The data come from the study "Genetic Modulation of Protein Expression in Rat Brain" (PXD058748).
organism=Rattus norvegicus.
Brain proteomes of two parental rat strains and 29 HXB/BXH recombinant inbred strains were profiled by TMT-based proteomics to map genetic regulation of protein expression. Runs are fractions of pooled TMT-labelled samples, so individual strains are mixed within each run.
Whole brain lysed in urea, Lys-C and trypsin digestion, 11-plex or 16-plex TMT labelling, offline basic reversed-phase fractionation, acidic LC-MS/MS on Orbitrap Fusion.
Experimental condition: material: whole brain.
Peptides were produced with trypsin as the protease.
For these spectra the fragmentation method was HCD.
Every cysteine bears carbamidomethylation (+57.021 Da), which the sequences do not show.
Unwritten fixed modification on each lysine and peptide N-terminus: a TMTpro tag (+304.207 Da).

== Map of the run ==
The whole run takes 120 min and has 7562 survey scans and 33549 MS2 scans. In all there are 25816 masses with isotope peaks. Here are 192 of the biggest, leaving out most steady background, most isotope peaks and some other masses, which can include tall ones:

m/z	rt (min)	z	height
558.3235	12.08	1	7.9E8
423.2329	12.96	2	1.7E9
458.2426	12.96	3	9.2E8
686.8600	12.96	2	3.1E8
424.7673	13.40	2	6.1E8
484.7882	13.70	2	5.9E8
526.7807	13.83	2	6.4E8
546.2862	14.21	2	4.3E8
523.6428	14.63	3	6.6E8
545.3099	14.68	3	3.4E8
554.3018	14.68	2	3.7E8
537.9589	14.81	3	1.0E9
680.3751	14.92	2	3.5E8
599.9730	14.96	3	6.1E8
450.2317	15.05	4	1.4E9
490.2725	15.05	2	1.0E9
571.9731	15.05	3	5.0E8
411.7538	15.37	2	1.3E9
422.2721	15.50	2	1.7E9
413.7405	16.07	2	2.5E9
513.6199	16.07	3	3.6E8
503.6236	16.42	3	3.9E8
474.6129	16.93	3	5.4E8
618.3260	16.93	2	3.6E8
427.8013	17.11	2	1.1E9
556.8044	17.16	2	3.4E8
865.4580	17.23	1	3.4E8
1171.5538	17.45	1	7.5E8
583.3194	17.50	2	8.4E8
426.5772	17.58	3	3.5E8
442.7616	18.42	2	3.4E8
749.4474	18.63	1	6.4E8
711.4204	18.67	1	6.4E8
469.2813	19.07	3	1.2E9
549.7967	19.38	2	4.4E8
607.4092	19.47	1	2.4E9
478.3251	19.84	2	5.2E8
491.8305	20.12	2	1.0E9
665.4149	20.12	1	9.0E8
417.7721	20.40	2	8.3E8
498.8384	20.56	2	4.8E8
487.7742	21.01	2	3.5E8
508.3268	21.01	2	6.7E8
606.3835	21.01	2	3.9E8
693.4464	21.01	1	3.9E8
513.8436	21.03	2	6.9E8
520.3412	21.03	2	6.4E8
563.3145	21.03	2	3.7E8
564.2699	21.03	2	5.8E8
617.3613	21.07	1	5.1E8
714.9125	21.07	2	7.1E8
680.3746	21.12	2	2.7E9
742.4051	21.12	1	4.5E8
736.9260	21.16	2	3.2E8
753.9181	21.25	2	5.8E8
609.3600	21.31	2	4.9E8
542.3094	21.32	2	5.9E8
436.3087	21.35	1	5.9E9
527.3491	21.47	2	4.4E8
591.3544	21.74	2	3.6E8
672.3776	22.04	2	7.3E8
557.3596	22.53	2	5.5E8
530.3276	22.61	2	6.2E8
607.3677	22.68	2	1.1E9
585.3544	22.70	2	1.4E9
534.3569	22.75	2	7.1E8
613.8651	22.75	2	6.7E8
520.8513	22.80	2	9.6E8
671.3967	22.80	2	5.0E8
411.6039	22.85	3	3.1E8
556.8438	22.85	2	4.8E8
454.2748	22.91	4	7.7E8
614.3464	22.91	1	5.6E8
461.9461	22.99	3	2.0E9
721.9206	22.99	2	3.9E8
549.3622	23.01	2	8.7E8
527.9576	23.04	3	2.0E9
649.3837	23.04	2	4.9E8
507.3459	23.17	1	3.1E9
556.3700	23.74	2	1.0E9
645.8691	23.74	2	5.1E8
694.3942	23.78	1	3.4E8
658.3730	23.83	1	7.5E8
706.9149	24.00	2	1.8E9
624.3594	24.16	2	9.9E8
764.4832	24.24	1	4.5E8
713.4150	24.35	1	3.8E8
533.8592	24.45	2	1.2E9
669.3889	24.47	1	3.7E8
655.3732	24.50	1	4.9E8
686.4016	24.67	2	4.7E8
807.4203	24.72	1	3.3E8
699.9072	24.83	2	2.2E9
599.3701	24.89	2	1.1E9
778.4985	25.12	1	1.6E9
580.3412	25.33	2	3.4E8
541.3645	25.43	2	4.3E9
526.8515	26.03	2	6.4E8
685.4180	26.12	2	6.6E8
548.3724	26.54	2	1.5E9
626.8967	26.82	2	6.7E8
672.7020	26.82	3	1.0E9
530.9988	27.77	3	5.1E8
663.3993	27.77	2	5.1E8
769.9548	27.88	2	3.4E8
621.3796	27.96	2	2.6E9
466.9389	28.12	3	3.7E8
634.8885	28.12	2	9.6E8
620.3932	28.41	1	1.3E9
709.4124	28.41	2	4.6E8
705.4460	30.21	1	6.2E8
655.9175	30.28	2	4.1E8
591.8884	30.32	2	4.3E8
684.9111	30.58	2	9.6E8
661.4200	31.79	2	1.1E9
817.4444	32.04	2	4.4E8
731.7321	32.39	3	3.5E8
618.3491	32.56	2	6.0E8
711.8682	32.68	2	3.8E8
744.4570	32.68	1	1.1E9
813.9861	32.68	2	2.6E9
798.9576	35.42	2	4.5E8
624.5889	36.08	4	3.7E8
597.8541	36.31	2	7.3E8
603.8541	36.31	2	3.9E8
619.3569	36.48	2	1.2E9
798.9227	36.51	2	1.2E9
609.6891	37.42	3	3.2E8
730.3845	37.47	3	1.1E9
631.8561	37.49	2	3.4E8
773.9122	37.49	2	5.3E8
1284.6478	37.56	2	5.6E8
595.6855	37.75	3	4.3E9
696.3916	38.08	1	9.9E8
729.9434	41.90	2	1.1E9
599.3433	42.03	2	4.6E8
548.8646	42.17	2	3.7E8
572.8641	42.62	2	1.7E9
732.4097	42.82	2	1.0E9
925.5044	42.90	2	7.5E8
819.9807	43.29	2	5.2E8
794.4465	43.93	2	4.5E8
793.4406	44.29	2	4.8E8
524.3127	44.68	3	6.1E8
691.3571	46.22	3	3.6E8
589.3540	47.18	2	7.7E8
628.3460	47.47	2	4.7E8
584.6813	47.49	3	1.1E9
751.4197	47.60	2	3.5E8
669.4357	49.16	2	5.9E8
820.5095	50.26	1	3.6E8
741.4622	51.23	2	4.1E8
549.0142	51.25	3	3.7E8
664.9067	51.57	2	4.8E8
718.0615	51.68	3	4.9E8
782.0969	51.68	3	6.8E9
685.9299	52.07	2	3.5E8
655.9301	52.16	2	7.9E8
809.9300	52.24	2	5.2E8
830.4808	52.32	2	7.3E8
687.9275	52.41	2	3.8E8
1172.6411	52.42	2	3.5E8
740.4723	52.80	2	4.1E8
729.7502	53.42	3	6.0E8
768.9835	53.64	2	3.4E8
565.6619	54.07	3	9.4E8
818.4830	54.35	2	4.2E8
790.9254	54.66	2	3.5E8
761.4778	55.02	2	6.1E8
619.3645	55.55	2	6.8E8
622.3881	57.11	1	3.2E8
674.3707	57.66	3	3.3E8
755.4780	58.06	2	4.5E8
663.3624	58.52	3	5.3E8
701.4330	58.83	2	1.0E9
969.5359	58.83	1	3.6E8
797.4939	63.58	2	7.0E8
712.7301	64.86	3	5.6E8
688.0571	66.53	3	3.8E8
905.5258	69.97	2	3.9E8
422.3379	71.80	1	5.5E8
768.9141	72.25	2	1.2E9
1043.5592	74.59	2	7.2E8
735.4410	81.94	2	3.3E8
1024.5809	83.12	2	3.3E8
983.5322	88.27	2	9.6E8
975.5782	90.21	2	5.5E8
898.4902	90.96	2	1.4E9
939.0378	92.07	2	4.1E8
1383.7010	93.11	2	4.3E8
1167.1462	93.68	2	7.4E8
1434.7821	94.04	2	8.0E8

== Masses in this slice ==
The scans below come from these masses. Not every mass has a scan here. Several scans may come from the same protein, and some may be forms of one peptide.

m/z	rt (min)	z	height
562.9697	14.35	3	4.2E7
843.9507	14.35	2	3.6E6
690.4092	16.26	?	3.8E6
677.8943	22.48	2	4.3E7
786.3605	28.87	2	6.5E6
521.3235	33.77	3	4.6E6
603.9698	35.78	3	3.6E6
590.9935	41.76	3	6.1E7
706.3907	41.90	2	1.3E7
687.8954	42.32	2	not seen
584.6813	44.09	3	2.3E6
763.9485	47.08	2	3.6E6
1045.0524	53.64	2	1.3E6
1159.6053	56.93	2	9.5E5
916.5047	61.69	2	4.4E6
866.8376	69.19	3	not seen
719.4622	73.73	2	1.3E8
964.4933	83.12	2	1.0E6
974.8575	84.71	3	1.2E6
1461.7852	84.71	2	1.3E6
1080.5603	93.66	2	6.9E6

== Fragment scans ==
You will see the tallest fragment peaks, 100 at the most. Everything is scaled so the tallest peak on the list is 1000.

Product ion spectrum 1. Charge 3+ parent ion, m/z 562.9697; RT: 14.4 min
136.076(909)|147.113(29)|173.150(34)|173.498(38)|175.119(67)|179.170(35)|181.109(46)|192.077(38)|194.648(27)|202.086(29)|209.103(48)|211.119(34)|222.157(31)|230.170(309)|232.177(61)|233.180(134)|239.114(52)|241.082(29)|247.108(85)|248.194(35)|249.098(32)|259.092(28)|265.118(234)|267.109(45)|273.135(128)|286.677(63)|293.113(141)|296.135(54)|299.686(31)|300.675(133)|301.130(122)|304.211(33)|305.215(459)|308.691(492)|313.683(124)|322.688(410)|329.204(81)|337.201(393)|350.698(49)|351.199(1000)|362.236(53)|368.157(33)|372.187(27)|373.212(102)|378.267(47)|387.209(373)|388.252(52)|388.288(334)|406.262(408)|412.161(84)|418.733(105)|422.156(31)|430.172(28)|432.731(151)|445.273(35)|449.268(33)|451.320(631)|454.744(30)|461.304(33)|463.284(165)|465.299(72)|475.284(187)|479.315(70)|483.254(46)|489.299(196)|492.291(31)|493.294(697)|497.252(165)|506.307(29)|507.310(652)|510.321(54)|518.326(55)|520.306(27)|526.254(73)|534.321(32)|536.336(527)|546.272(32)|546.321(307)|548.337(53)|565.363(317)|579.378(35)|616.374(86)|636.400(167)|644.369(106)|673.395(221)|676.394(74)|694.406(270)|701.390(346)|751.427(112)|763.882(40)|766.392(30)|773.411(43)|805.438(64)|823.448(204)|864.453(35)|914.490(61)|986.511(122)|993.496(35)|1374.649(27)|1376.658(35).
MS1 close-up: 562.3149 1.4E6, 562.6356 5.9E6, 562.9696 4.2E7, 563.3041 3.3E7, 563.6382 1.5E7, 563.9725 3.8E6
First choice: TSAHYEENK (confidence 99%)
Source protein: Cytoplasmic FMR1-interacting protein (Cyfip2, A0A0G2JT63)
Marked peaks:
* 451.320 = y1 +K
* 565.363 = y2 +N
* 694.406 = y3 +E
* 823.448 = y4 +E
* 986.511 = y5 +Y
* 406.262 = b1 +T
* 493.294 = b2 +S
* 701.390 = b4 +AH
* 351.199 = b4++
* 864.453 = b5 +Y
* 432.731 = b5++
* 993.496 = b6 +E
* 497.252 = b6++
* 548.337 = y2-NH3
* 676.394 = y3-H2O
* 805.438 = y4-H2O
* 475.284 = b2-H2O
* 546.321 = b3-H2O
* 378.267 = a1
* 465.299 = a2
* 536.336 = a3
* 673.395 = a4
* 181.109 = int AH-CO
* 209.103 = int AH
* 241.082 = int EE-H2O
* 259.092 = int EE
* 265.118 = int YE-CO
* 273.135 = int HY-CO
* 293.113 = int YE
* 296.135 = int SAH
* 301.130 = int HY
* 412.161 = int HYE-H2O
* 422.156 = int YEE
* 430.172 = int HYE
* 136.076 = immonium Y
* 305.215 = cleaved tag

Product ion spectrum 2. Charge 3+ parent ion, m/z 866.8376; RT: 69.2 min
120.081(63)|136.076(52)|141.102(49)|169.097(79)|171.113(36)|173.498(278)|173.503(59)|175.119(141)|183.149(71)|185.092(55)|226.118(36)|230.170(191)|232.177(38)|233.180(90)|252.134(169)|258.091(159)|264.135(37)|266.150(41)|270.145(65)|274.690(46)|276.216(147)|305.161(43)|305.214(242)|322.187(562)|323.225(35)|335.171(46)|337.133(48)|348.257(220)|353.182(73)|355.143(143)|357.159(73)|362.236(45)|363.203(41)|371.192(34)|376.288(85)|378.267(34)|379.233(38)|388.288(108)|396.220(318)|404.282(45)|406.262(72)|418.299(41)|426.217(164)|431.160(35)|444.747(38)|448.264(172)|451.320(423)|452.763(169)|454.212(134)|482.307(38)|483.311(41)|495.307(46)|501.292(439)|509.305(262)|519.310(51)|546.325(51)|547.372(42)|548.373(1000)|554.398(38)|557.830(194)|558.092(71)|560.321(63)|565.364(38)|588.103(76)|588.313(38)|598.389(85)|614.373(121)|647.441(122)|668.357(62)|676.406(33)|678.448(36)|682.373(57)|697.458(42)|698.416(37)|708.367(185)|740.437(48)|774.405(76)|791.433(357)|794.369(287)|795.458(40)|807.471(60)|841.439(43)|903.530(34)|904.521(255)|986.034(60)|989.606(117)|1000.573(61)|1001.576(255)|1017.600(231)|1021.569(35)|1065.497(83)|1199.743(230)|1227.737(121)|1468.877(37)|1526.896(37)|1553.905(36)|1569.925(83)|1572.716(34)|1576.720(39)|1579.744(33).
First choice: RGSADIIPLPATTPPCVPK (confidence 99%)
Source protein: SH3 and PX domains 2A (Sh3pxd2a, A0ABK0LP68)
Marked peaks:
* 451.320 = y1 +K
* 548.373 = y2 +P
* 274.690 = y2++
* 647.441 = y3 +V
* 807.471 = y4 +C
* 1001.576 = y6 +PP
* 501.292 = y6++
* 676.406 = b4
* 791.433 = b5 +D
* 396.220 = b5++
* 904.521 = b6 +I
* 452.763 = b6++
* 1017.600 = b7 +I
* 509.305 = b7++
* 557.830 = b8++ +P
* 1227.737 = b9 +L
* 614.373 = b9++
* 698.416 = b11++ +PA
* 774.405 = b5-NH3
* 1000.573 = b7-NH3
* 989.606 = a7
* 1199.743 = a9
* 141.102 = int PA-CO
* 169.097 = int PA
* 252.134 = int PAT-H2O
* 258.091 = int PC
* 270.145 = int PAT
* 355.143 = int PPC
* 357.159 = int PCV
* 371.192 = int PATT
* 379.233 = int PLPA
* 454.212 = int PPCV
* 305.214 = cleaved tag

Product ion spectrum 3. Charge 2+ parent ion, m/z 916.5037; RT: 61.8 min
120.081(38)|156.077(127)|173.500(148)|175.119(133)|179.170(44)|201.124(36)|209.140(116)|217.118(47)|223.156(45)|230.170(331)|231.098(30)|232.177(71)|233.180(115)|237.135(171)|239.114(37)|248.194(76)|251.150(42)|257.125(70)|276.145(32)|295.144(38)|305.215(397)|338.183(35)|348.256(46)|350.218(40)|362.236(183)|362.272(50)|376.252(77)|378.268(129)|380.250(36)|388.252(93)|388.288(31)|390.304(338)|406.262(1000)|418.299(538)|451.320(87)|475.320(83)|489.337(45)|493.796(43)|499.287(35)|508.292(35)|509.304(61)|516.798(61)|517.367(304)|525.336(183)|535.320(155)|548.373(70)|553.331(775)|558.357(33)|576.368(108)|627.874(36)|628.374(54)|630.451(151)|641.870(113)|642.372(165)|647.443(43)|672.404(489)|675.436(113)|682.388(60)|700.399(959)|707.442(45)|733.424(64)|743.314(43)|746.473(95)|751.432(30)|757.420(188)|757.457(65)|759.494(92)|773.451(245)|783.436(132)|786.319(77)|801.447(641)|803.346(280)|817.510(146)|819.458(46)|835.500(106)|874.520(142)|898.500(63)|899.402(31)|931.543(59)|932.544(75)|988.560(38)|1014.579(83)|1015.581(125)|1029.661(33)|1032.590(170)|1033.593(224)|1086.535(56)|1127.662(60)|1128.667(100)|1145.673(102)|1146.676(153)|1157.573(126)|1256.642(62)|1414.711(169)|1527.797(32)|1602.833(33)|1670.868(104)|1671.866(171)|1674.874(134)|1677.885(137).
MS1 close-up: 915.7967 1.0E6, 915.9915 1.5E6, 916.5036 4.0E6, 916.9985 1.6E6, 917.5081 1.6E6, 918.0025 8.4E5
First choice: IGTVAAVLPAGGCGER (confidence 99%)
Source protein: D-ribitol-5-phosphate cytidylyltransferase (Crppa, Q5S6T3)
Marked peaks:
* 175.119 = y1 +R
* 803.346 = y8
* 1086.535 = y11 +AVL
* 1157.573 = y12 +A
* 1256.642 = y13 +V
* 1414.711 = y15 +GT
* 418.299 = b1 +I
* 475.320 = b2 +G
* 576.368 = b3 +T
* 675.436 = b4 +V
* 746.473 = b5 +A
* 817.510 = b6 +A
* 1029.661 = b8 +VL
* 786.319 = y8-NH3
* 899.402 = y9-NH3
* 558.357 = b3-H2O
* 390.304 = a1
* 548.373 = a3
* 647.443 = a4
* 305.215 = cleaved tag

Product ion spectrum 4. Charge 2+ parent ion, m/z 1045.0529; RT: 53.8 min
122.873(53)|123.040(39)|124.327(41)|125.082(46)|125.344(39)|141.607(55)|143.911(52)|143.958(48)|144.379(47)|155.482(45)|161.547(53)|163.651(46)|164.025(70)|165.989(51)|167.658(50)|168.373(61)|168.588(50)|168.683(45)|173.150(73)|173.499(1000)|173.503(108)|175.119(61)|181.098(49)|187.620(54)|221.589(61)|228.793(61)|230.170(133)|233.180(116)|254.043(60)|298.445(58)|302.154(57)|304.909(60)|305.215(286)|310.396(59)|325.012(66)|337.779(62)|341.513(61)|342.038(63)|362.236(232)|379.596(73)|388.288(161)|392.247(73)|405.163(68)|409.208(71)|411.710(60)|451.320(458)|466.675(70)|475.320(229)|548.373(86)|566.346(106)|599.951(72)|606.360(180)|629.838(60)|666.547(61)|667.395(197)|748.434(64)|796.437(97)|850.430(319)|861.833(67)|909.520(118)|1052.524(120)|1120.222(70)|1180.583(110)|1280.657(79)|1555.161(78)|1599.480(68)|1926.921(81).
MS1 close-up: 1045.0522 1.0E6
First choice: GLMEDTTQLETDK (confidence 99%)
Source protein: Tumor necrosis factor receptor superfamily member 21 (Tnfrsf21, D3ZF92)
Marked peaks:
* 451.320 = y1 +K
* 566.346 = y2 +D
* 667.395 = y3 +T
* 796.437 = y4 +E
* 909.520 = y5 +L
* 362.236 = b1 +G
* 475.320 = b2 +L
* 606.360 = b3 +M
* 850.430 = b5 +ED
* 1052.524 = b7 +TT
* 1180.583 = b8 +Q
* 305.215 = cleaved tag

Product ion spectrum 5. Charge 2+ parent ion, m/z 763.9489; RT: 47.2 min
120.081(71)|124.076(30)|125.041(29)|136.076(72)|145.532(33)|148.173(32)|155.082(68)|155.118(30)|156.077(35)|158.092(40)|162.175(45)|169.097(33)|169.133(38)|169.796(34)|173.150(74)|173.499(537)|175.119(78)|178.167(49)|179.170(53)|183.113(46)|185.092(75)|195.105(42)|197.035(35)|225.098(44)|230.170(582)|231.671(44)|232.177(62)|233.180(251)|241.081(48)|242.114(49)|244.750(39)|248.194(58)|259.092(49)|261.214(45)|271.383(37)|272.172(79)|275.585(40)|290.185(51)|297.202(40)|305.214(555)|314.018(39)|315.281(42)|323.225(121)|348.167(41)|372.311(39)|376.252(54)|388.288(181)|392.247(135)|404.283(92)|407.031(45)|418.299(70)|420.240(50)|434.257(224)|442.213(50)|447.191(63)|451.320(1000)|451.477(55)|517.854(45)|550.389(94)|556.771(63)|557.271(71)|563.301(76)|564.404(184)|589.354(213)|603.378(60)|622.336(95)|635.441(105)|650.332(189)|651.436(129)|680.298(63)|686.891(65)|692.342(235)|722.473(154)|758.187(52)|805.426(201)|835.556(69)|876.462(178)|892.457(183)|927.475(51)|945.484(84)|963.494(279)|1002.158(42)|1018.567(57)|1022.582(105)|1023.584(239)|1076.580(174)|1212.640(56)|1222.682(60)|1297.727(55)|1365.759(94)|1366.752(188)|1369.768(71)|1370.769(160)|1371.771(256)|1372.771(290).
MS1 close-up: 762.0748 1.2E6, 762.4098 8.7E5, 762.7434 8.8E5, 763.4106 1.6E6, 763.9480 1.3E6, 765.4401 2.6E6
First choice: EEELASLK (confidence 99%)
Source protein: Adenylyltransferase and sulfurtransferase MOCS3 (Mocs3, A0ABK0L1R3)
Marked peaks:
* 451.320 = y1 +K
* 564.404 = y2 +L
* 651.436 = y3 +S
* 722.473 = y4 +A
* 835.556 = y5 +L
* 434.257 = b1 +E
* 563.301 = b2 +E
* 692.342 = b3 +E
* 805.426 = b4 +L
* 876.462 = b5 +A
* 963.494 = b6 +S
* 1076.580 = b7 +L
* 945.484 = b6-H2O
* 305.214 = cleaved tag

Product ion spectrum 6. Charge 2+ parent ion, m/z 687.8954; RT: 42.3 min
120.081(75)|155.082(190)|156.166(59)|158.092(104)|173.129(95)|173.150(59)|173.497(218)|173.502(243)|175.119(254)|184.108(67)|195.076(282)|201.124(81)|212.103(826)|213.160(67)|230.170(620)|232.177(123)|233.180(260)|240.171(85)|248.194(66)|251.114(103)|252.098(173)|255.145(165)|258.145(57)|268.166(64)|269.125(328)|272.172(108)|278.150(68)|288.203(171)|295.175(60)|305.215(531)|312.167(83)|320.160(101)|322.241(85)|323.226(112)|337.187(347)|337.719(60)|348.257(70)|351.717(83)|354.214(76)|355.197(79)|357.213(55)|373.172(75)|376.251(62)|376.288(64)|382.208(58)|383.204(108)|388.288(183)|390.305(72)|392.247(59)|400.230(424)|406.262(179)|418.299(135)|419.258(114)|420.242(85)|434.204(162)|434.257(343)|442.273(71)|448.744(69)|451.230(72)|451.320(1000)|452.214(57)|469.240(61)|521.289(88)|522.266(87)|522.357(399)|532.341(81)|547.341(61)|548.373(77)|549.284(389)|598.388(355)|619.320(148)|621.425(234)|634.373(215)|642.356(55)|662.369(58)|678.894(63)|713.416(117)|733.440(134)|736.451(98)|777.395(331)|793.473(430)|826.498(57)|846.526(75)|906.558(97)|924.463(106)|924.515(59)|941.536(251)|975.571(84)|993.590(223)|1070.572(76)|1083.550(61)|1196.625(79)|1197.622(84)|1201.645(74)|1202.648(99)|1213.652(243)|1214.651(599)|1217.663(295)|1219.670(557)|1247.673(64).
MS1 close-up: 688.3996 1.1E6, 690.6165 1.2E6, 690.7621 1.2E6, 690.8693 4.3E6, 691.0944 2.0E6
First choice: ESLVLEAGPR (confidence 90%)
Source protein: 5-azacytidine induced gene 1 (Predicted), isoform CRA_a (Cep131, A6HLA8)
Marked peaks:
* 175.119 = y1 +R
* 272.172 = y2 +P
* 400.230 = y4 +AG
* 642.356 = y6 +LE
* 941.536 = y9 +SLV
* 434.257 = b1 +E
* 521.289 = b2 +S
* 634.373 = b3 +L
* 733.440 = b4 +V
* 846.526 = b5 +L
* 975.571 = b6 +E
* 158.092 = y1-NH3
* 255.145 = y2-NH3
* 312.167 = y3-NH3
* 383.204 = y4-NH3
* 924.515 = y9-NH3
* 406.262 = a1
* 678.894 = parent-H2O++
* 305.215 = cleaved tag

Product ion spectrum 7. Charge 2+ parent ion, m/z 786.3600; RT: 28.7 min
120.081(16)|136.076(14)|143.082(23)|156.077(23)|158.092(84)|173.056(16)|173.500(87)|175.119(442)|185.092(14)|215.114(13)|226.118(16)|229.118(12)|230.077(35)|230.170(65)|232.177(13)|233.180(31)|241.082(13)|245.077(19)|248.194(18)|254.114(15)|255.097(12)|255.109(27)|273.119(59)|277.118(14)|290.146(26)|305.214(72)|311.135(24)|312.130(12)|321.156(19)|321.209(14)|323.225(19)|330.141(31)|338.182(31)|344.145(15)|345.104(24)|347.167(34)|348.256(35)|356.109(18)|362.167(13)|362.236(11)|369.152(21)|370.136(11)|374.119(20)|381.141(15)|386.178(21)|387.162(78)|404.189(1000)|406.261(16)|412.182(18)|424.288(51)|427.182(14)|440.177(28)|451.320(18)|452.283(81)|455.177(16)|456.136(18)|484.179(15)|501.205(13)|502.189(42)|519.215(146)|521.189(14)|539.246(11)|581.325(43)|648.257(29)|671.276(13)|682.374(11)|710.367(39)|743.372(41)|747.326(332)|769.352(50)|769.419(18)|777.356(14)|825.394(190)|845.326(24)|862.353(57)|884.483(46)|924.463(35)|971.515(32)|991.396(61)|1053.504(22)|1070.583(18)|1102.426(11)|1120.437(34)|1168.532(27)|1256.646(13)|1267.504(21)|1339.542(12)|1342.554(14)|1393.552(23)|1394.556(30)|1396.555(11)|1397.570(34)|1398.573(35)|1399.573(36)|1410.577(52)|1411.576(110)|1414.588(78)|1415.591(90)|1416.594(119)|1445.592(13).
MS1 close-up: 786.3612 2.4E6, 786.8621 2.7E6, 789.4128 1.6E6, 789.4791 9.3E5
First choice: FEEDVEDGGDR (confidence 99%)
Source protein: Sodium bicarbonate cotransporter 3 (Slc4a7, Q9R1N3)
Marked peaks:
* 175.119 = y1 +R
* 290.146 = y2 +D
* 347.167 = y3 +G
* 404.189 = y4 +G
* 519.215 = y5 +D
* 648.257 = y6 +E
* 747.326 = y7 +V
* 862.353 = y8 +D
* 991.396 = y9 +E
* 1120.437 = y10 +E
* 452.283 = b1 +F
* 581.325 = b2 +E
* 710.367 = b3 +E
* 825.394 = b4 +D
* 924.463 = b5 +V
* 1053.504 = b6 +E
* 1168.532 = b7 +D
* 158.092 = y1-NH3
* 273.119 = y2-NH3
* 330.141 = y3-NH3
* 386.178 = y4-H2O
* 387.162 = y4-NH3
* 501.205 = y5-H2O
* 502.189 = y5-NH3
* 845.326 = y8-NH3
* 1102.426 = y10-H2O
* 424.288 = a1
* 682.374 = a3
* 777.356 = parent-H2O++
* 173.056 = int DG
* 229.118 = int VE
* 230.077 = int DGG
* 245.077 = int ED
* 344.145 = int EDV
* 345.104 = int DGGD
* 356.109 = int EED-H2O
* 374.119 = int EED
* 120.081 = immonium F
* 305.214 = cleaved tag

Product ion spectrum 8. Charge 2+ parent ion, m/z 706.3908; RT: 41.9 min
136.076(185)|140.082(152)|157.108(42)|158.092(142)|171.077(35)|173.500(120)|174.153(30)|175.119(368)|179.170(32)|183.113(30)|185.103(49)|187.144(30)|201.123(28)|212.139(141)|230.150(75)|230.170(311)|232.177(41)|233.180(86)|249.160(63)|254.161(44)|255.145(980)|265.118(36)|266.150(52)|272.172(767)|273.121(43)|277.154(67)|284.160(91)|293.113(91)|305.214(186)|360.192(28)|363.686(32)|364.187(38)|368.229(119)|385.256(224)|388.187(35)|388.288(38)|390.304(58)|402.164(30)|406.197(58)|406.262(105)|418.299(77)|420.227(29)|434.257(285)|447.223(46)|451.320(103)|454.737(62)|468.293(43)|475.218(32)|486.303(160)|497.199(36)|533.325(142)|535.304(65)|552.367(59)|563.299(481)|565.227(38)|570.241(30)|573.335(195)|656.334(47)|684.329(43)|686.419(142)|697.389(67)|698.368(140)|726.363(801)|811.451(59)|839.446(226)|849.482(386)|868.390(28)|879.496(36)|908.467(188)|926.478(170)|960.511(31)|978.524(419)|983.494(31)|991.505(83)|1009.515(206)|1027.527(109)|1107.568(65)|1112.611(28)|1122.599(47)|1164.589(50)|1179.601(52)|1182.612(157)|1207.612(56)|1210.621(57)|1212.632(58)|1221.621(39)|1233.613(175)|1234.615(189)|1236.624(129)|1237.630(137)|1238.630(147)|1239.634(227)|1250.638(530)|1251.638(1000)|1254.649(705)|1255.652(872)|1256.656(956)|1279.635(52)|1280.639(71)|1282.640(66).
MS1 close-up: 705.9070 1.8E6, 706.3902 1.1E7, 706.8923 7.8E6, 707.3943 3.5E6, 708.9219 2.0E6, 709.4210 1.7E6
First choice: EEYISTLPR (confidence 99%)
Source protein: Rho GTPase-activating protein 5 (Arhgap5, A6HBI5)
Marked peaks:
* 175.119 = y1 +R
* 272.172 = y2 +P
* 385.256 = y3 +L
* 486.303 = y4 +T
* 573.335 = y5 +S
* 686.419 = y6 +I
* 849.482 = y7 +Y
* 978.524 = y8 +E
* 434.257 = b1 +E
* 563.299 = b2 +E
* 726.363 = b3 +Y
* 839.446 = b4 +I
* 926.478 = b5 +S
* 1027.527 = b6 +T
* 157.108 = y1-H2O
* 158.092 = y1-NH3
* 254.161 = y2-H2O
* 255.145 = y2-NH3
* 368.229 = y3-NH3
* 468.293 = y4-H2O
* 960.511 = y8-H2O
* 908.467 = b5-H2O
* 1009.515 = b6-H2O
* 1122.599 = b7-H2O
* 406.262 = a1
* 535.304 = a2
* 698.368 = a3
* 811.451 = a4
* 697.389 = parent-H2O++
* 183.113 = int IS-H2O
* 201.123 = int IS
* 249.160 = int YI-CO
* 265.118 = int EY-CO
* 277.154 = int YI
* 293.113 = int EY
* 364.187 = int YIS
* 388.187 = int EYI-H2O
* 406.197 = int EYI
* 136.076 = immonium Y
* 305.214 = cleaved tag

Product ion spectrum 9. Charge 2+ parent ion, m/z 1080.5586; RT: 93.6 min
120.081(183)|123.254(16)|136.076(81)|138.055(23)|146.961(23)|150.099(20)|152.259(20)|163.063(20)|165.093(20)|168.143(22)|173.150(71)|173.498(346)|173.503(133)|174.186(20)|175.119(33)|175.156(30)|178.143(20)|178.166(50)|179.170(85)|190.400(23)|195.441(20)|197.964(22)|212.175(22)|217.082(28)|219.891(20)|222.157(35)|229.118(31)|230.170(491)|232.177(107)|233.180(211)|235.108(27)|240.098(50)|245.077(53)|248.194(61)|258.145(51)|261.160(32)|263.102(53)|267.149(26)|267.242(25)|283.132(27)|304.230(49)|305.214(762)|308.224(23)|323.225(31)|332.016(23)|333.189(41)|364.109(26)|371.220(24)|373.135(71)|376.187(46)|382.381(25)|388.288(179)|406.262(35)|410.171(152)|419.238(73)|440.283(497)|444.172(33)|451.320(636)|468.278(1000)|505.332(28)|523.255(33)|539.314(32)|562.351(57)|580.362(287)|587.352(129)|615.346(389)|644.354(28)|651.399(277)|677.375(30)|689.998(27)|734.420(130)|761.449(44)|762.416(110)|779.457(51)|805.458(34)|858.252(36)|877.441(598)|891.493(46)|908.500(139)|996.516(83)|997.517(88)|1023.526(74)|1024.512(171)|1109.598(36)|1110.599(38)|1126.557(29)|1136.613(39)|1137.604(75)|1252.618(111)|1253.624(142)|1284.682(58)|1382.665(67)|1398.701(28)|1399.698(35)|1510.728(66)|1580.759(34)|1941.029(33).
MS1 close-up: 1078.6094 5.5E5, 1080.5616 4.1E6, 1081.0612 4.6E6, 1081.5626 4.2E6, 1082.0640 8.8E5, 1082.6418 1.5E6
First choice: YFFDFLDEQAEK (confidence 99%)
Source protein: Plexin-B2 (Plxnb2, A6K7K6)
Marked peaks:
* 451.320 = y1 +K
* 580.362 = y2 +E
* 651.399 = y3 +A
* 779.457 = y4 +Q
* 908.500 = y5 +E
* 1023.526 = y6 +D
* 1136.613 = y7 +L
* 1398.701 = y9 +DF
* 468.278 = b1 +Y
* 615.346 = b2 +F
* 762.416 = b3 +F
* 877.441 = b4 +D
* 1024.512 = b5 +F
* 1137.604 = b6 +L
* 1252.618 = b7 +D
* 1580.759 = b10 +EQA
* 562.351 = y2-H2O
* 761.449 = y4-H2O
* 440.283 = a1
* 587.352 = a2
* 734.420 = a3
* 996.516 = a5
* 1109.598 = a6
* 217.082 = int DE-CO
* 229.118 = int LD
* 235.108 = int FD-CO
* 245.077 = int DE
* 261.160 = int FL
* 263.102 = int FD
* 373.135 = int DEQ
* 376.187 = int DFL
* 410.171 = int FFD
* 444.172 = int DEQA
* 523.255 = int FDFL
* 120.081 = immonium F
* 136.076 = immonium Y
* 305.214 = cleaved tag
* 997.517 = a5 13C
* 1110.599 = a6 13C
* 1253.624 = b7 13C
* 1399.698 = y9 13C

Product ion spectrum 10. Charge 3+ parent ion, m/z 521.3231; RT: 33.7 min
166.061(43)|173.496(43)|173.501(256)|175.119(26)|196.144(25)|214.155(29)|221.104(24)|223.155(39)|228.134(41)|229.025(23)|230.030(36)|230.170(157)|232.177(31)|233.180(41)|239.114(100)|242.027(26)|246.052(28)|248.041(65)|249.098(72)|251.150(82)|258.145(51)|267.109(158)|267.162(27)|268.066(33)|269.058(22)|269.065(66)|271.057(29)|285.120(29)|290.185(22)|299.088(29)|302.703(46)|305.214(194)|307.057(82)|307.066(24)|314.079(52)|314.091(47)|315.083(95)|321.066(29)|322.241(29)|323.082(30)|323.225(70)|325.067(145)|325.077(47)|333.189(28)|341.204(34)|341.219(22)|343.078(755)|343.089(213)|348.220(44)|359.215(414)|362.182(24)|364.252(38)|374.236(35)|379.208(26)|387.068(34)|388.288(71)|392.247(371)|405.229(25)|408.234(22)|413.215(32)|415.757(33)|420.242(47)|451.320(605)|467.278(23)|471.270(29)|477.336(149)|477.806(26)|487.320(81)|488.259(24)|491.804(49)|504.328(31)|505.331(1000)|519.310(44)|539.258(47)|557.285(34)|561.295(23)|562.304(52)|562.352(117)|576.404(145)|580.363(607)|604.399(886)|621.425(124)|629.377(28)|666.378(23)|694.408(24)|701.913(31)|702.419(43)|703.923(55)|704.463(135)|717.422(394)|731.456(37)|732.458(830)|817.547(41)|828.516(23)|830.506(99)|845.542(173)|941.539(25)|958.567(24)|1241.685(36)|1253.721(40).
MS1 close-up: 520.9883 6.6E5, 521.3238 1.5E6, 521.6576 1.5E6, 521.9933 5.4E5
First choice: SLVQIHEK (confidence 50%) or SIVQIHEK (confidence 50%)
The I/L forms fit the peaks equally well.
Source protein: Ubiquitin conjugating enzyme E2 Q2 (Ube2q2, D4A1G2)
Marked peaks (top candidate):
* 451.320 = y1 +K
* 580.363 = y2 +E
* 717.422 = y3 +H
* 359.215 = y3++
* 830.506 = y4 +I
* 415.757 = y4++
* 958.567 = y5 +Q
* 392.247 = b1 +S
* 505.331 = b2 +L
* 604.399 = b3 +V
* 732.458 = b4 +Q
* 845.542 = b5 +I
* 491.804 = b6++ +H
* 562.352 = y2-H2O
* 941.539 = y5-NH3
* 471.270 = y5-NH3++
* 487.320 = b2-H2O
* 828.516 = b5-NH3
* 364.252 = a1
* 477.336 = a2
* 576.404 = a3
* 704.463 = a4
* 817.547 = a5
* 223.155 = int IH-CO
* 228.134 = int VQ
* 239.114 = int HE-CO
* 249.098 = int HE-H2O
* 251.150 = int IH
* 267.109 = int HE
* 341.219 = int LVQ
* 379.208 = int QIH
* 305.214 = cleaved tag

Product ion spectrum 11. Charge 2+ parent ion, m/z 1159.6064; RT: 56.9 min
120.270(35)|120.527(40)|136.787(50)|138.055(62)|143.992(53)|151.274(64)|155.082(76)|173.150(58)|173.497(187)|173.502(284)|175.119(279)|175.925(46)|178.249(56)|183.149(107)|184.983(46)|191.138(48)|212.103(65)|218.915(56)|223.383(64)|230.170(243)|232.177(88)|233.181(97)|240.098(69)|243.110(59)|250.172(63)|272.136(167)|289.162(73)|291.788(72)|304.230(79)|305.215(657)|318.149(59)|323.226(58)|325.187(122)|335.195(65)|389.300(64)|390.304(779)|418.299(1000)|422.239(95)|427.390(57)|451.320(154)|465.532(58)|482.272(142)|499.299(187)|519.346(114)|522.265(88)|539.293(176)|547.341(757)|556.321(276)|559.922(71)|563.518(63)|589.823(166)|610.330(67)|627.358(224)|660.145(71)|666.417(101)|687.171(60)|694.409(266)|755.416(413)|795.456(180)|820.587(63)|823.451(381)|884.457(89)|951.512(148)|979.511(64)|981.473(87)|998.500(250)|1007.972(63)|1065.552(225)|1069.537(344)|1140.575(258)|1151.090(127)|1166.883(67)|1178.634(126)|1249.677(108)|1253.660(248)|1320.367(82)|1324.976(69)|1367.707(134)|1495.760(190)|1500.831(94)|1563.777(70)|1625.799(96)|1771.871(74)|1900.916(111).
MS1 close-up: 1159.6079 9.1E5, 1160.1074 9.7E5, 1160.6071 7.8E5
First choice: IEFEQNLAANEQAGPINR (confidence 99%)
Source protein: E3 ubiquitin-protein ligase BRE1B (Rnf40, Q8CJB9)
Marked peaks:
* 175.119 = y1 +R
* 289.162 = y2 +N
* 499.299 = y4 +PI
* 556.321 = y5 +G
* 627.358 = y6 +A
* 755.416 = y7 +Q
* 884.457 = y8 +E
* 998.500 = y9 +N
* 1069.537 = y10 +A
* 1140.575 = y11 +A
* 1253.660 = y12 +L
* 1367.707 = y13 +N
* 1495.760 = y14 +Q
* 1771.871 = y16 +FE
* 1900.916 = y17 +E
* 418.299 = b1 +I
* 547.341 = b2 +E
* 694.409 = b3 +F
* 823.451 = b4 +E
* 951.512 = b5 +Q
* 1065.552 = b6 +N
* 1178.634 = b7 +L
* 1249.677 = b8 +A
* 272.136 = y2-NH3
* 482.272 = y4-NH3
* 539.293 = y5-NH3
* 610.330 = y6-NH3
* 981.473 = y9-NH3
* 390.304 = a1
* 519.346 = a2
* 666.417 = a3
* 795.456 = a4
* 1151.090 = parent-NH3++
* 155.082 = int GP
* 243.110 = int QN
* 325.187 = int PIN
* 305.215 = cleaved tag

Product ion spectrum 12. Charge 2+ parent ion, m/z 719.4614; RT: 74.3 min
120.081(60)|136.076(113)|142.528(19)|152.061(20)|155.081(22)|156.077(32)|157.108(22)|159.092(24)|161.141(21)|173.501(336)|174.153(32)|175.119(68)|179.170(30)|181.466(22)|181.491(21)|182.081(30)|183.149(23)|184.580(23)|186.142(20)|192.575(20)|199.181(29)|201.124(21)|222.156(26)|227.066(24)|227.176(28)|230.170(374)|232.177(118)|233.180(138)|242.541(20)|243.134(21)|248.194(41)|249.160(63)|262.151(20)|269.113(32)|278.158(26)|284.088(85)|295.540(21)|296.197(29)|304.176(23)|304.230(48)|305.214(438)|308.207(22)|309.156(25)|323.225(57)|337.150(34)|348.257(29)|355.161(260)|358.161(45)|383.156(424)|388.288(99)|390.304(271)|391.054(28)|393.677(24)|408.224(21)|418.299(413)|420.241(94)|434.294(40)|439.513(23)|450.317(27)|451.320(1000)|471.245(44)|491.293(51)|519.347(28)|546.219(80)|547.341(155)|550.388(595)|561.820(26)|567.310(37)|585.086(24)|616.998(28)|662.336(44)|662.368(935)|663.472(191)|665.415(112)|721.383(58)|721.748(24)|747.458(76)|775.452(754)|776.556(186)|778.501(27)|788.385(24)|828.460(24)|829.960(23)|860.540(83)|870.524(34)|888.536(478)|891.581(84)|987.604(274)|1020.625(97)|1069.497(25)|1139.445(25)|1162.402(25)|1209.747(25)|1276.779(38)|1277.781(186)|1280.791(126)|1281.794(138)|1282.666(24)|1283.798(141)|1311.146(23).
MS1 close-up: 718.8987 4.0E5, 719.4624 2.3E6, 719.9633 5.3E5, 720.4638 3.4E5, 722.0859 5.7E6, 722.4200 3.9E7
First choice: LEDLIVK (confidence 99%)
Source protein: Acetyl-CoA acetyltransferase, mitochondrial (Acat1, P17764)
Marked peaks:
* 451.320 = y1 +K
* 550.388 = y2 +V
* 663.472 = y3 +I
* 776.556 = y4 +L
* 891.581 = y5 +D
* 1020.625 = y6 +E
* 418.299 = b1 +L
* 547.341 = b2 +E
* 662.368 = b3 +D
* 775.452 = b4 +L
* 888.536 = b5 +I
* 987.604 = b6 +V
* 434.294 = y1-NH3
* 870.524 = b5-H2O
* 390.304 = a1
* 519.347 = a2
* 747.458 = a4
* 860.540 = a5
* 199.181 = int LI-CO
* 227.176 = int LI
* 358.161 = int EDL
* 471.245 = int EDLI
* 305.214 = cleaved tag

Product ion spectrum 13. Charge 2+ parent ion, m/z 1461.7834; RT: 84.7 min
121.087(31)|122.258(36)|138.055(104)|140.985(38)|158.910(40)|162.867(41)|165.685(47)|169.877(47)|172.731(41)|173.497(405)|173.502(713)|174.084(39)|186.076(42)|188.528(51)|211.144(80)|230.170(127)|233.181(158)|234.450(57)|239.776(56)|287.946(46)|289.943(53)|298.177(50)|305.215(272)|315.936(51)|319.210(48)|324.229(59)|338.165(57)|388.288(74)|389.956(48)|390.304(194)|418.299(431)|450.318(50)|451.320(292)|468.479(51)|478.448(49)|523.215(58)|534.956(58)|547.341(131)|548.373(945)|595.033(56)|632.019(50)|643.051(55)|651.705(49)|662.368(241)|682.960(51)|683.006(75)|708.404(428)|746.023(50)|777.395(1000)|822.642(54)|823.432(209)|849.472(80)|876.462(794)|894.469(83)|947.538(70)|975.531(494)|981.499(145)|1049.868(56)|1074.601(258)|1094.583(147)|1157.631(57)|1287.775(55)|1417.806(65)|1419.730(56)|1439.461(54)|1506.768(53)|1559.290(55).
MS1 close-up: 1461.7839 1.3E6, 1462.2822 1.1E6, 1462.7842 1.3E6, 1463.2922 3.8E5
First choice: IEDDVVVTQDSPLILSADCPK (confidence 99%)
Source protein: Xaa-Pro aminopeptidase 3 (Xpnpep3, B5DEQ3)
Marked peaks:
* 451.320 = y1 +K
* 548.373 = y2 +P
* 708.404 = y3 +C
* 823.432 = y4 +D
* 894.469 = y5 +A
* 981.499 = y6 +S
* 1094.583 = y7 +L
* 1417.806 = y10 +PLI
* 418.299 = b1 +I
* 547.341 = b2 +E
* 662.368 = b3 +D
* 777.395 = b4 +D
* 876.462 = b5 +V
* 975.531 = b6 +V
* 1074.601 = b7 +V
* 1157.631 = b8-H2O
* 390.304 = a1
* 947.538 = a6
* 211.144 = int PL
* 298.177 = int SPL
* 324.229 = int PLI
* 305.215 = cleaved tag

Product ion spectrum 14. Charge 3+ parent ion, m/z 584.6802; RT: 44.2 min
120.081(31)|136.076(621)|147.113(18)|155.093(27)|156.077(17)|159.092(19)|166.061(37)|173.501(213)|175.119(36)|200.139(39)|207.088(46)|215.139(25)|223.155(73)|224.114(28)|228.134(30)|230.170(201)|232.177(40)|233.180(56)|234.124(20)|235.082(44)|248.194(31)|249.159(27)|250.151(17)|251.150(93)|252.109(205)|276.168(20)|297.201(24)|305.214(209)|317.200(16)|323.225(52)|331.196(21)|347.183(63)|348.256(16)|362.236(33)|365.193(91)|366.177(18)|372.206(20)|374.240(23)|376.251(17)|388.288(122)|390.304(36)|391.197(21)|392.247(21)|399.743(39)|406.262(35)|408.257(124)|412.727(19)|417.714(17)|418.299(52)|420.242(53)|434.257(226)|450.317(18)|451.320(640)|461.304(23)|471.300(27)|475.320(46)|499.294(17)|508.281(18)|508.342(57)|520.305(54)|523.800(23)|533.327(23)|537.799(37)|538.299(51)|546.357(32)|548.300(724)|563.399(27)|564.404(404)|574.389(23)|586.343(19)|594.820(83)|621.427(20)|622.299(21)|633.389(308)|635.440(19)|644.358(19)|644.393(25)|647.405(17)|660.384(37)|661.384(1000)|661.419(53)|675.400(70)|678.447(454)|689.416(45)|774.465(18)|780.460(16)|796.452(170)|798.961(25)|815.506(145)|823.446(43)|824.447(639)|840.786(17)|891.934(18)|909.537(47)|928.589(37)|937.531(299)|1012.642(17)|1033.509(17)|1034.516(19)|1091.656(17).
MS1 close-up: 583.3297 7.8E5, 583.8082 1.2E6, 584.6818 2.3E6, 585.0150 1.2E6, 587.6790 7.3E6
First choice: ENLYLHNLK (confidence 99%)
Source protein: Transcobalamin-2 (Tcn2, Q9R0D6)
Marked peaks:
* 451.320 = y1 +K
* 564.404 = y2 +L
* 678.447 = y3 +N
* 815.506 = y4 +H
* 408.257 = y4++
* 928.589 = y5 +L
* 1091.656 = y6 +Y
* 434.257 = b1 +E
* 548.300 = b2 +N
* 661.384 = b3 +L
* 824.447 = b4 +Y
* 937.531 = b5 +L
* 537.799 = b6++ +H
* 594.820 = b7++ +N
* 661.419 = y3-NH3
* 399.743 = y4-NH3++
* 644.358 = b3-NH3
* 406.262 = a1
* 520.305 = a2
* 633.389 = a3
* 796.452 = a4
* 909.537 = a5
* 200.139 = int NL-CO
* 223.155 = int LH-CO
* 224.114 = int HN-CO
* 228.134 = int NL
* 251.150 = int LH
* 252.109 = int HN
* 365.193 = int LHN
* 391.197 = int NLY
* 136.076 = immonium Y
* 305.214 = cleaved tag

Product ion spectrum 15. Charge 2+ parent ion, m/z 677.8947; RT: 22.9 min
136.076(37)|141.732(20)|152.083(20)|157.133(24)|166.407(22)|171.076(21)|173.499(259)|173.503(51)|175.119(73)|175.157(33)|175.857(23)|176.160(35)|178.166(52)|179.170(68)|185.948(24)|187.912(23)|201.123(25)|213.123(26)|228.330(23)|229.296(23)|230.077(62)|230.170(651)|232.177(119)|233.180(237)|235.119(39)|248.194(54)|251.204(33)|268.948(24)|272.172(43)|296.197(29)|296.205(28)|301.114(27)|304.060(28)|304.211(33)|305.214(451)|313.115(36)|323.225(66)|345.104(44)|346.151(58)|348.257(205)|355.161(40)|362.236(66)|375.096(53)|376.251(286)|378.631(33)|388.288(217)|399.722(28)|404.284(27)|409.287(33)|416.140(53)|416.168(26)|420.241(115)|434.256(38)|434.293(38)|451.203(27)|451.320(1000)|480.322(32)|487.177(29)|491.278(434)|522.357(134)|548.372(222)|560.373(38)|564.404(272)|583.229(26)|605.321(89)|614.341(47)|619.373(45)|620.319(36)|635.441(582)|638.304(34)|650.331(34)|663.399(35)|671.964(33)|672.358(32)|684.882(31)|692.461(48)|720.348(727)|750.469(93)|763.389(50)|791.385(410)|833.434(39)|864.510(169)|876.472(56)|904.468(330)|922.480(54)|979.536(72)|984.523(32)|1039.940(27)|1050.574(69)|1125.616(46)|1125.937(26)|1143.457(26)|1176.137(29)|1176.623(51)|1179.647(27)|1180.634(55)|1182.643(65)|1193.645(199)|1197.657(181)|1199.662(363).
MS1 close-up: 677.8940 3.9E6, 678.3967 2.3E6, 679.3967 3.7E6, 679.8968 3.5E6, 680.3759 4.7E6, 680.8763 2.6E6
First choice: ADNDALK (confidence 99%)
Source protein: RAS guanyl-releasing protein 1 (Rasgrp1, Q9R1K8)
Marked peaks:
* 451.320 = y1 +K
* 564.404 = y2 +L
* 635.441 = y3 +A
* 750.469 = y4 +D
* 864.510 = y5 +N
* 979.536 = y6 +D
* 376.251 = b1 +A
* 491.278 = b2 +D
* 605.321 = b3 +N
* 720.348 = b4 +D
* 791.385 = b5 +A
* 904.468 = b6 +L
* 434.293 = y1-NH3
* 348.257 = a1
* 763.389 = a5
* 876.472 = a6
* 230.077 = int DN
* 301.114 = int NDA
* 345.104 = int DND
* 416.140 = int DNDA
* 305.214 = cleaved tag

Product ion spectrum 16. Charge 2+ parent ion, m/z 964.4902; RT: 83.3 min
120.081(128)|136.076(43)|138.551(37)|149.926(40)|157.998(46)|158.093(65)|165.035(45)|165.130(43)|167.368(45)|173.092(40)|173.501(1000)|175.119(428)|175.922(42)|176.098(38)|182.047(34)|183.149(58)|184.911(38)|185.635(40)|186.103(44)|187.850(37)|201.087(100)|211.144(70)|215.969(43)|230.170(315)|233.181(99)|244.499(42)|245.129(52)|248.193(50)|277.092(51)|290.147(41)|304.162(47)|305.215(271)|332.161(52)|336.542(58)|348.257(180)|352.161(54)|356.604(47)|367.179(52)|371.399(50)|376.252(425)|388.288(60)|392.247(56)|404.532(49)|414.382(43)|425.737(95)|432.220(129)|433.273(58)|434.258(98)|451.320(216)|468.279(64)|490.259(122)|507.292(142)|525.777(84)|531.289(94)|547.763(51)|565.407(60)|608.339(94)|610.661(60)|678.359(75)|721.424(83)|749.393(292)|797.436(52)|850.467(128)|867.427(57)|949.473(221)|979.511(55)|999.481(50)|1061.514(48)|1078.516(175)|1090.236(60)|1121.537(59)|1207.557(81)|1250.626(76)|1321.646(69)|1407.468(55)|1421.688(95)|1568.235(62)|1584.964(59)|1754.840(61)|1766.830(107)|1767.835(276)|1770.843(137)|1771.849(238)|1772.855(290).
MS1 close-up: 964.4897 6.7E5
First choice: AMTLEEAEAFVGAER (confidence 99%)
Source protein: Plexin-B2 (Plxnb2, A6K7K6)
Marked peaks:
* 175.119 = y1 +R
* 304.162 = y2 +E
* 432.220 = y4 +GA
* 531.289 = y5 +V
* 678.359 = y6 +F
* 749.393 = y7 +A
* 949.473 = y9 +AE
* 1078.516 = y10 +E
* 1207.557 = y11 +E
* 1421.688 = y13 +TL
* 376.252 = b1 +A
* 507.292 = b2 +M
* 608.339 = b3 +T
* 721.424 = b4 +L
* 850.467 = b5 +E
* 979.511 = b6 +E
* 1250.626 = b9 +AEA
* 158.093 = y1-NH3
* 348.257 = a1
* 120.081 = immonium F
* 305.215 = cleaved tag

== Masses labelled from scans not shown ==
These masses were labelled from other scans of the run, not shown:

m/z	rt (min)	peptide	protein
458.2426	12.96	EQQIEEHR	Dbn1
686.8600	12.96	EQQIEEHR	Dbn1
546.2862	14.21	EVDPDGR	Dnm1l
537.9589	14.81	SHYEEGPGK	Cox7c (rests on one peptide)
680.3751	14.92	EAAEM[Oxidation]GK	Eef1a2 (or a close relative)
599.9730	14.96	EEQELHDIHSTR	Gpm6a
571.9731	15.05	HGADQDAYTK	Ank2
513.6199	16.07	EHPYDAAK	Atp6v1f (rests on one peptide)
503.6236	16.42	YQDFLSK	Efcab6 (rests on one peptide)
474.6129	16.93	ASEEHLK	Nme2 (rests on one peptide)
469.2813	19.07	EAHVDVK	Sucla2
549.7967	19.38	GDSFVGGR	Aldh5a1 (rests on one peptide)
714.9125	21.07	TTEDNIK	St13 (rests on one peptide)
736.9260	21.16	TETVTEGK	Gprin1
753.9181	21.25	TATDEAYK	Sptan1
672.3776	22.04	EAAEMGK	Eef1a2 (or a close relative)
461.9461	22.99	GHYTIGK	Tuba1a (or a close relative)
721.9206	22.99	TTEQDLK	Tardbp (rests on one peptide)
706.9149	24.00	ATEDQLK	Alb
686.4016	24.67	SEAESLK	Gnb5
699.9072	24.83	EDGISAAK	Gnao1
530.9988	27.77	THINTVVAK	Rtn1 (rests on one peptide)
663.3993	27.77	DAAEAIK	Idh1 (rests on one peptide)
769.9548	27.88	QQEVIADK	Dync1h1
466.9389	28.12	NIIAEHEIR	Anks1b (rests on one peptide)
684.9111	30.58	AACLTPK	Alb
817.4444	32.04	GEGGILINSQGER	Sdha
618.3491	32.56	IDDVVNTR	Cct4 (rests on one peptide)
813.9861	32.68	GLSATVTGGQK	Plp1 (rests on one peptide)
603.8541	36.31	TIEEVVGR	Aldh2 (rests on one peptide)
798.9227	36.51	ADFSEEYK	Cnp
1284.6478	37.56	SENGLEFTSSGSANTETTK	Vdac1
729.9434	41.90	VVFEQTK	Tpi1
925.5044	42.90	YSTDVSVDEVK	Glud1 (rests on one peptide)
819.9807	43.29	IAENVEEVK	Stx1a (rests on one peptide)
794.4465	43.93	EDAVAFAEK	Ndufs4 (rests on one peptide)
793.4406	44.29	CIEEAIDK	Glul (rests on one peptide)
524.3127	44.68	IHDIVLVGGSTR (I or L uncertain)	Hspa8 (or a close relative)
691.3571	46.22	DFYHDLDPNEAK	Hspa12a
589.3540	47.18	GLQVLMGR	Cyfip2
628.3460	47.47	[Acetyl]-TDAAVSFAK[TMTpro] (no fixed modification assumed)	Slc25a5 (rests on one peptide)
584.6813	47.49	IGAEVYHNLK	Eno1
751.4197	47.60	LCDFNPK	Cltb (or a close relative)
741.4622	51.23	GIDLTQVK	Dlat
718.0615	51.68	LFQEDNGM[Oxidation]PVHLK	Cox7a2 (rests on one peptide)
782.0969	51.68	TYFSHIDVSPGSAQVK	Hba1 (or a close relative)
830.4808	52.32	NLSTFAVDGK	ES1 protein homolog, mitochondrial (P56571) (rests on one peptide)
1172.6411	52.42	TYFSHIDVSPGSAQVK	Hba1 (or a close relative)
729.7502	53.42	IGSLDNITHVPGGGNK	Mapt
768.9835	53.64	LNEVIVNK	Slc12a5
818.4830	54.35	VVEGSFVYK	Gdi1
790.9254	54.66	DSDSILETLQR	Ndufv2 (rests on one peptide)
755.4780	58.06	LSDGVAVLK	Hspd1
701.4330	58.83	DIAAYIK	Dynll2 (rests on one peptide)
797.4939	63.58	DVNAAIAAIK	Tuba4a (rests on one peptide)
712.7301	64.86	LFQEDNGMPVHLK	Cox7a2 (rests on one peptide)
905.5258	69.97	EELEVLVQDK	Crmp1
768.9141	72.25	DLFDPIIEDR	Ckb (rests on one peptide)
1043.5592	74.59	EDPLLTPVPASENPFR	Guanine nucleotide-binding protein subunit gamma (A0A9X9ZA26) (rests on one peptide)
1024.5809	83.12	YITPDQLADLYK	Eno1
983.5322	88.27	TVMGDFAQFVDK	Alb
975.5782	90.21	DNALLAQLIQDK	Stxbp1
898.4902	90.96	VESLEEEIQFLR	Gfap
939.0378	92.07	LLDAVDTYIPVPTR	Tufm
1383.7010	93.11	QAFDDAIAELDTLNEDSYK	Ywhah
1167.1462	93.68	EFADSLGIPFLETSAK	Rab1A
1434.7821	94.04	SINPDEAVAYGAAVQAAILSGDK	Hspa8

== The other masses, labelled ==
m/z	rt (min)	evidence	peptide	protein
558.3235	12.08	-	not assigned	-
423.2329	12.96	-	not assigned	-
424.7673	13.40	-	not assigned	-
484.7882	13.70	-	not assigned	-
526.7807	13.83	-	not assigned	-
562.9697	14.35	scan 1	TSAHYEENK	Cyfip2
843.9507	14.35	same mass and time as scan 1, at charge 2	TSAHYEENK	Cyfip2
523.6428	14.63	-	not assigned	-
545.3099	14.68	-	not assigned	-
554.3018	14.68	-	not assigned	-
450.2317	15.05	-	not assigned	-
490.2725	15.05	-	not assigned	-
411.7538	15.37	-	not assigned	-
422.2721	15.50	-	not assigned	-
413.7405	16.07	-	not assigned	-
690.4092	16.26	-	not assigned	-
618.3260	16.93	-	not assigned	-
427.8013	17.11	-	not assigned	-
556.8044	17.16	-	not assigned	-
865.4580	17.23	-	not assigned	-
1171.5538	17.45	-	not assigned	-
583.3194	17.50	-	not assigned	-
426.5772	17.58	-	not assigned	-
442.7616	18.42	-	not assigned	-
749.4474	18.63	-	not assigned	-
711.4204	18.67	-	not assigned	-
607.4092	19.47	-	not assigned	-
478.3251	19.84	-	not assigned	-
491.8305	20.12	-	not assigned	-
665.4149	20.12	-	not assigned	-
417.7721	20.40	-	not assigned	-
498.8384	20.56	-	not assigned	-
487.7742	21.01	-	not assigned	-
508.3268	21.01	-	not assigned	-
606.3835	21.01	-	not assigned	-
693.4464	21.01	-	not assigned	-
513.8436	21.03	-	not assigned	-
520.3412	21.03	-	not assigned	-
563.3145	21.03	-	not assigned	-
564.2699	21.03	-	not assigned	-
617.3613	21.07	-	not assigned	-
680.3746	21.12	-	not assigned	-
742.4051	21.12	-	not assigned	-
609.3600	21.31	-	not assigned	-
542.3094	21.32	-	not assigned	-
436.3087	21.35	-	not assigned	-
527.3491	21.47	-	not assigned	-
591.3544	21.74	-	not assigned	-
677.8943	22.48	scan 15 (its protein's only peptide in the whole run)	ADNDALK	Rasgrp1 (rests on one peptide)
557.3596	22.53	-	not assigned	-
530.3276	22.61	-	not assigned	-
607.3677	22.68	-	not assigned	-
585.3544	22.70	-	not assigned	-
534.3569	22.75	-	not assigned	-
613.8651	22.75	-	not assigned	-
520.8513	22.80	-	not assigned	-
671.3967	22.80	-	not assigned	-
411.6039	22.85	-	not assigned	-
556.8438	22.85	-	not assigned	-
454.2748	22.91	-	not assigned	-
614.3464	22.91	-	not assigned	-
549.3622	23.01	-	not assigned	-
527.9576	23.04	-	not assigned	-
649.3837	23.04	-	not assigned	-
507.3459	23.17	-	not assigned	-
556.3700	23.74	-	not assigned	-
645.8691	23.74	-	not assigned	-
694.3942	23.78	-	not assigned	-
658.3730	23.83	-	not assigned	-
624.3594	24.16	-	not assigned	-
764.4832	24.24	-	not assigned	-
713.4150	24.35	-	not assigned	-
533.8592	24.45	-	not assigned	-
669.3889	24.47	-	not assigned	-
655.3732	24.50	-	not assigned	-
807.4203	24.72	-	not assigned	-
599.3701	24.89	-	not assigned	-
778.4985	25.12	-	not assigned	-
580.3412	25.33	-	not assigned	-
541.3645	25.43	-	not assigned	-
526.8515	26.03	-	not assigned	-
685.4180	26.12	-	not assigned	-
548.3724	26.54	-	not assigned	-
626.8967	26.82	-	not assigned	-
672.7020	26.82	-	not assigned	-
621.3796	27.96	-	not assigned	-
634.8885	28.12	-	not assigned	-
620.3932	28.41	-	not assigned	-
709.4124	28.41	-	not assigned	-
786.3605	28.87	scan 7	FEEDVEDGGDR	Slc4a7
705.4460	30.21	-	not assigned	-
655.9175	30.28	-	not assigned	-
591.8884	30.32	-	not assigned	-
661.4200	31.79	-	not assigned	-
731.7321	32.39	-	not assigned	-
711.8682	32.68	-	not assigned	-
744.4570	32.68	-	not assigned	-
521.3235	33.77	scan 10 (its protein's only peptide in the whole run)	SLVQIHEK (I or L uncertain)	Ube2q2 (rests on one peptide)
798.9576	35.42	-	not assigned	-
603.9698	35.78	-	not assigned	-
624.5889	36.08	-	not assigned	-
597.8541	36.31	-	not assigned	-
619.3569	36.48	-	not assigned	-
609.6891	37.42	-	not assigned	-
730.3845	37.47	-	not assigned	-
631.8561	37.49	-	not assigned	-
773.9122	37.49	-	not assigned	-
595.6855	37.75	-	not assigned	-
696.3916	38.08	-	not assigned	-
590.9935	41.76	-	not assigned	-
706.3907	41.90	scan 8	EEYISTLPR	Arhgap5
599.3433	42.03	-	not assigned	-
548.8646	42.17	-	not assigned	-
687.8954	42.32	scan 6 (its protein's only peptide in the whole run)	ESLVLEAGPR	Cep131 (rests on one peptide)
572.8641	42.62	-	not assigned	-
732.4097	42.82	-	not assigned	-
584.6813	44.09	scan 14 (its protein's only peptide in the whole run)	ENLYLHNLK	Tcn2 (rests on one peptide)
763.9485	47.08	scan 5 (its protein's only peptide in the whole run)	EEELASLK	Mocs3 (rests on one peptide)
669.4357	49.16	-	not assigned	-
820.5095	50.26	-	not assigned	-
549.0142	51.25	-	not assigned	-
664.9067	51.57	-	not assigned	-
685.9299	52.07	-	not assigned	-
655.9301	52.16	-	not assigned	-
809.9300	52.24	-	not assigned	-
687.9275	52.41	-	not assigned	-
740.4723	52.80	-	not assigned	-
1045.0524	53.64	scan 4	GLMEDTTQLETDK	Tnfrsf21
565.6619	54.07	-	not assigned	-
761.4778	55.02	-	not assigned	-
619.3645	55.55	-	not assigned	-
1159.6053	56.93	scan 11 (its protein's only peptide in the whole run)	IEFEQNLAANEQAGPINR	Rnf40 (rests on one peptide)
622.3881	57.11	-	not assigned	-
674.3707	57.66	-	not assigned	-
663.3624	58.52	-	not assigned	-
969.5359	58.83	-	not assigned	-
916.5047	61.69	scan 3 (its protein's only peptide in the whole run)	IGTVAAVLPAGGCGER	Crppa (rests on one peptide)
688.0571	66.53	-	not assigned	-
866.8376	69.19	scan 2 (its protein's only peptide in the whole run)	RGSADIIPLPATTPPCVPK	Sh3pxd2a (rests on one peptide)
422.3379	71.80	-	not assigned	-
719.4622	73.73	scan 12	LEDLIVK	Acat1
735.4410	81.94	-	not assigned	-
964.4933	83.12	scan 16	AMTLEEAEAFVGAER	Plxnb2
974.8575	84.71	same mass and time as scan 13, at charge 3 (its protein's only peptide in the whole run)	IEDDVVVTQDSPLILSADCPK	Xpnpep3 (rests on one peptide)
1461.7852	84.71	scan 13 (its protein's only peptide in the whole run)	IEDDVVVTQDSPLILSADCPK	Xpnpep3 (rests on one peptide)
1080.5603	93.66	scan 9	YFFDFLDEQAEK	Plxnb2

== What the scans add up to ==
- Scans 9 and 16: 2 peptides of Plexin-B2 (Plxnb2, A6K7K6). These scans cover residues 1125-1139 and 1659-1670 of its 1841 residues.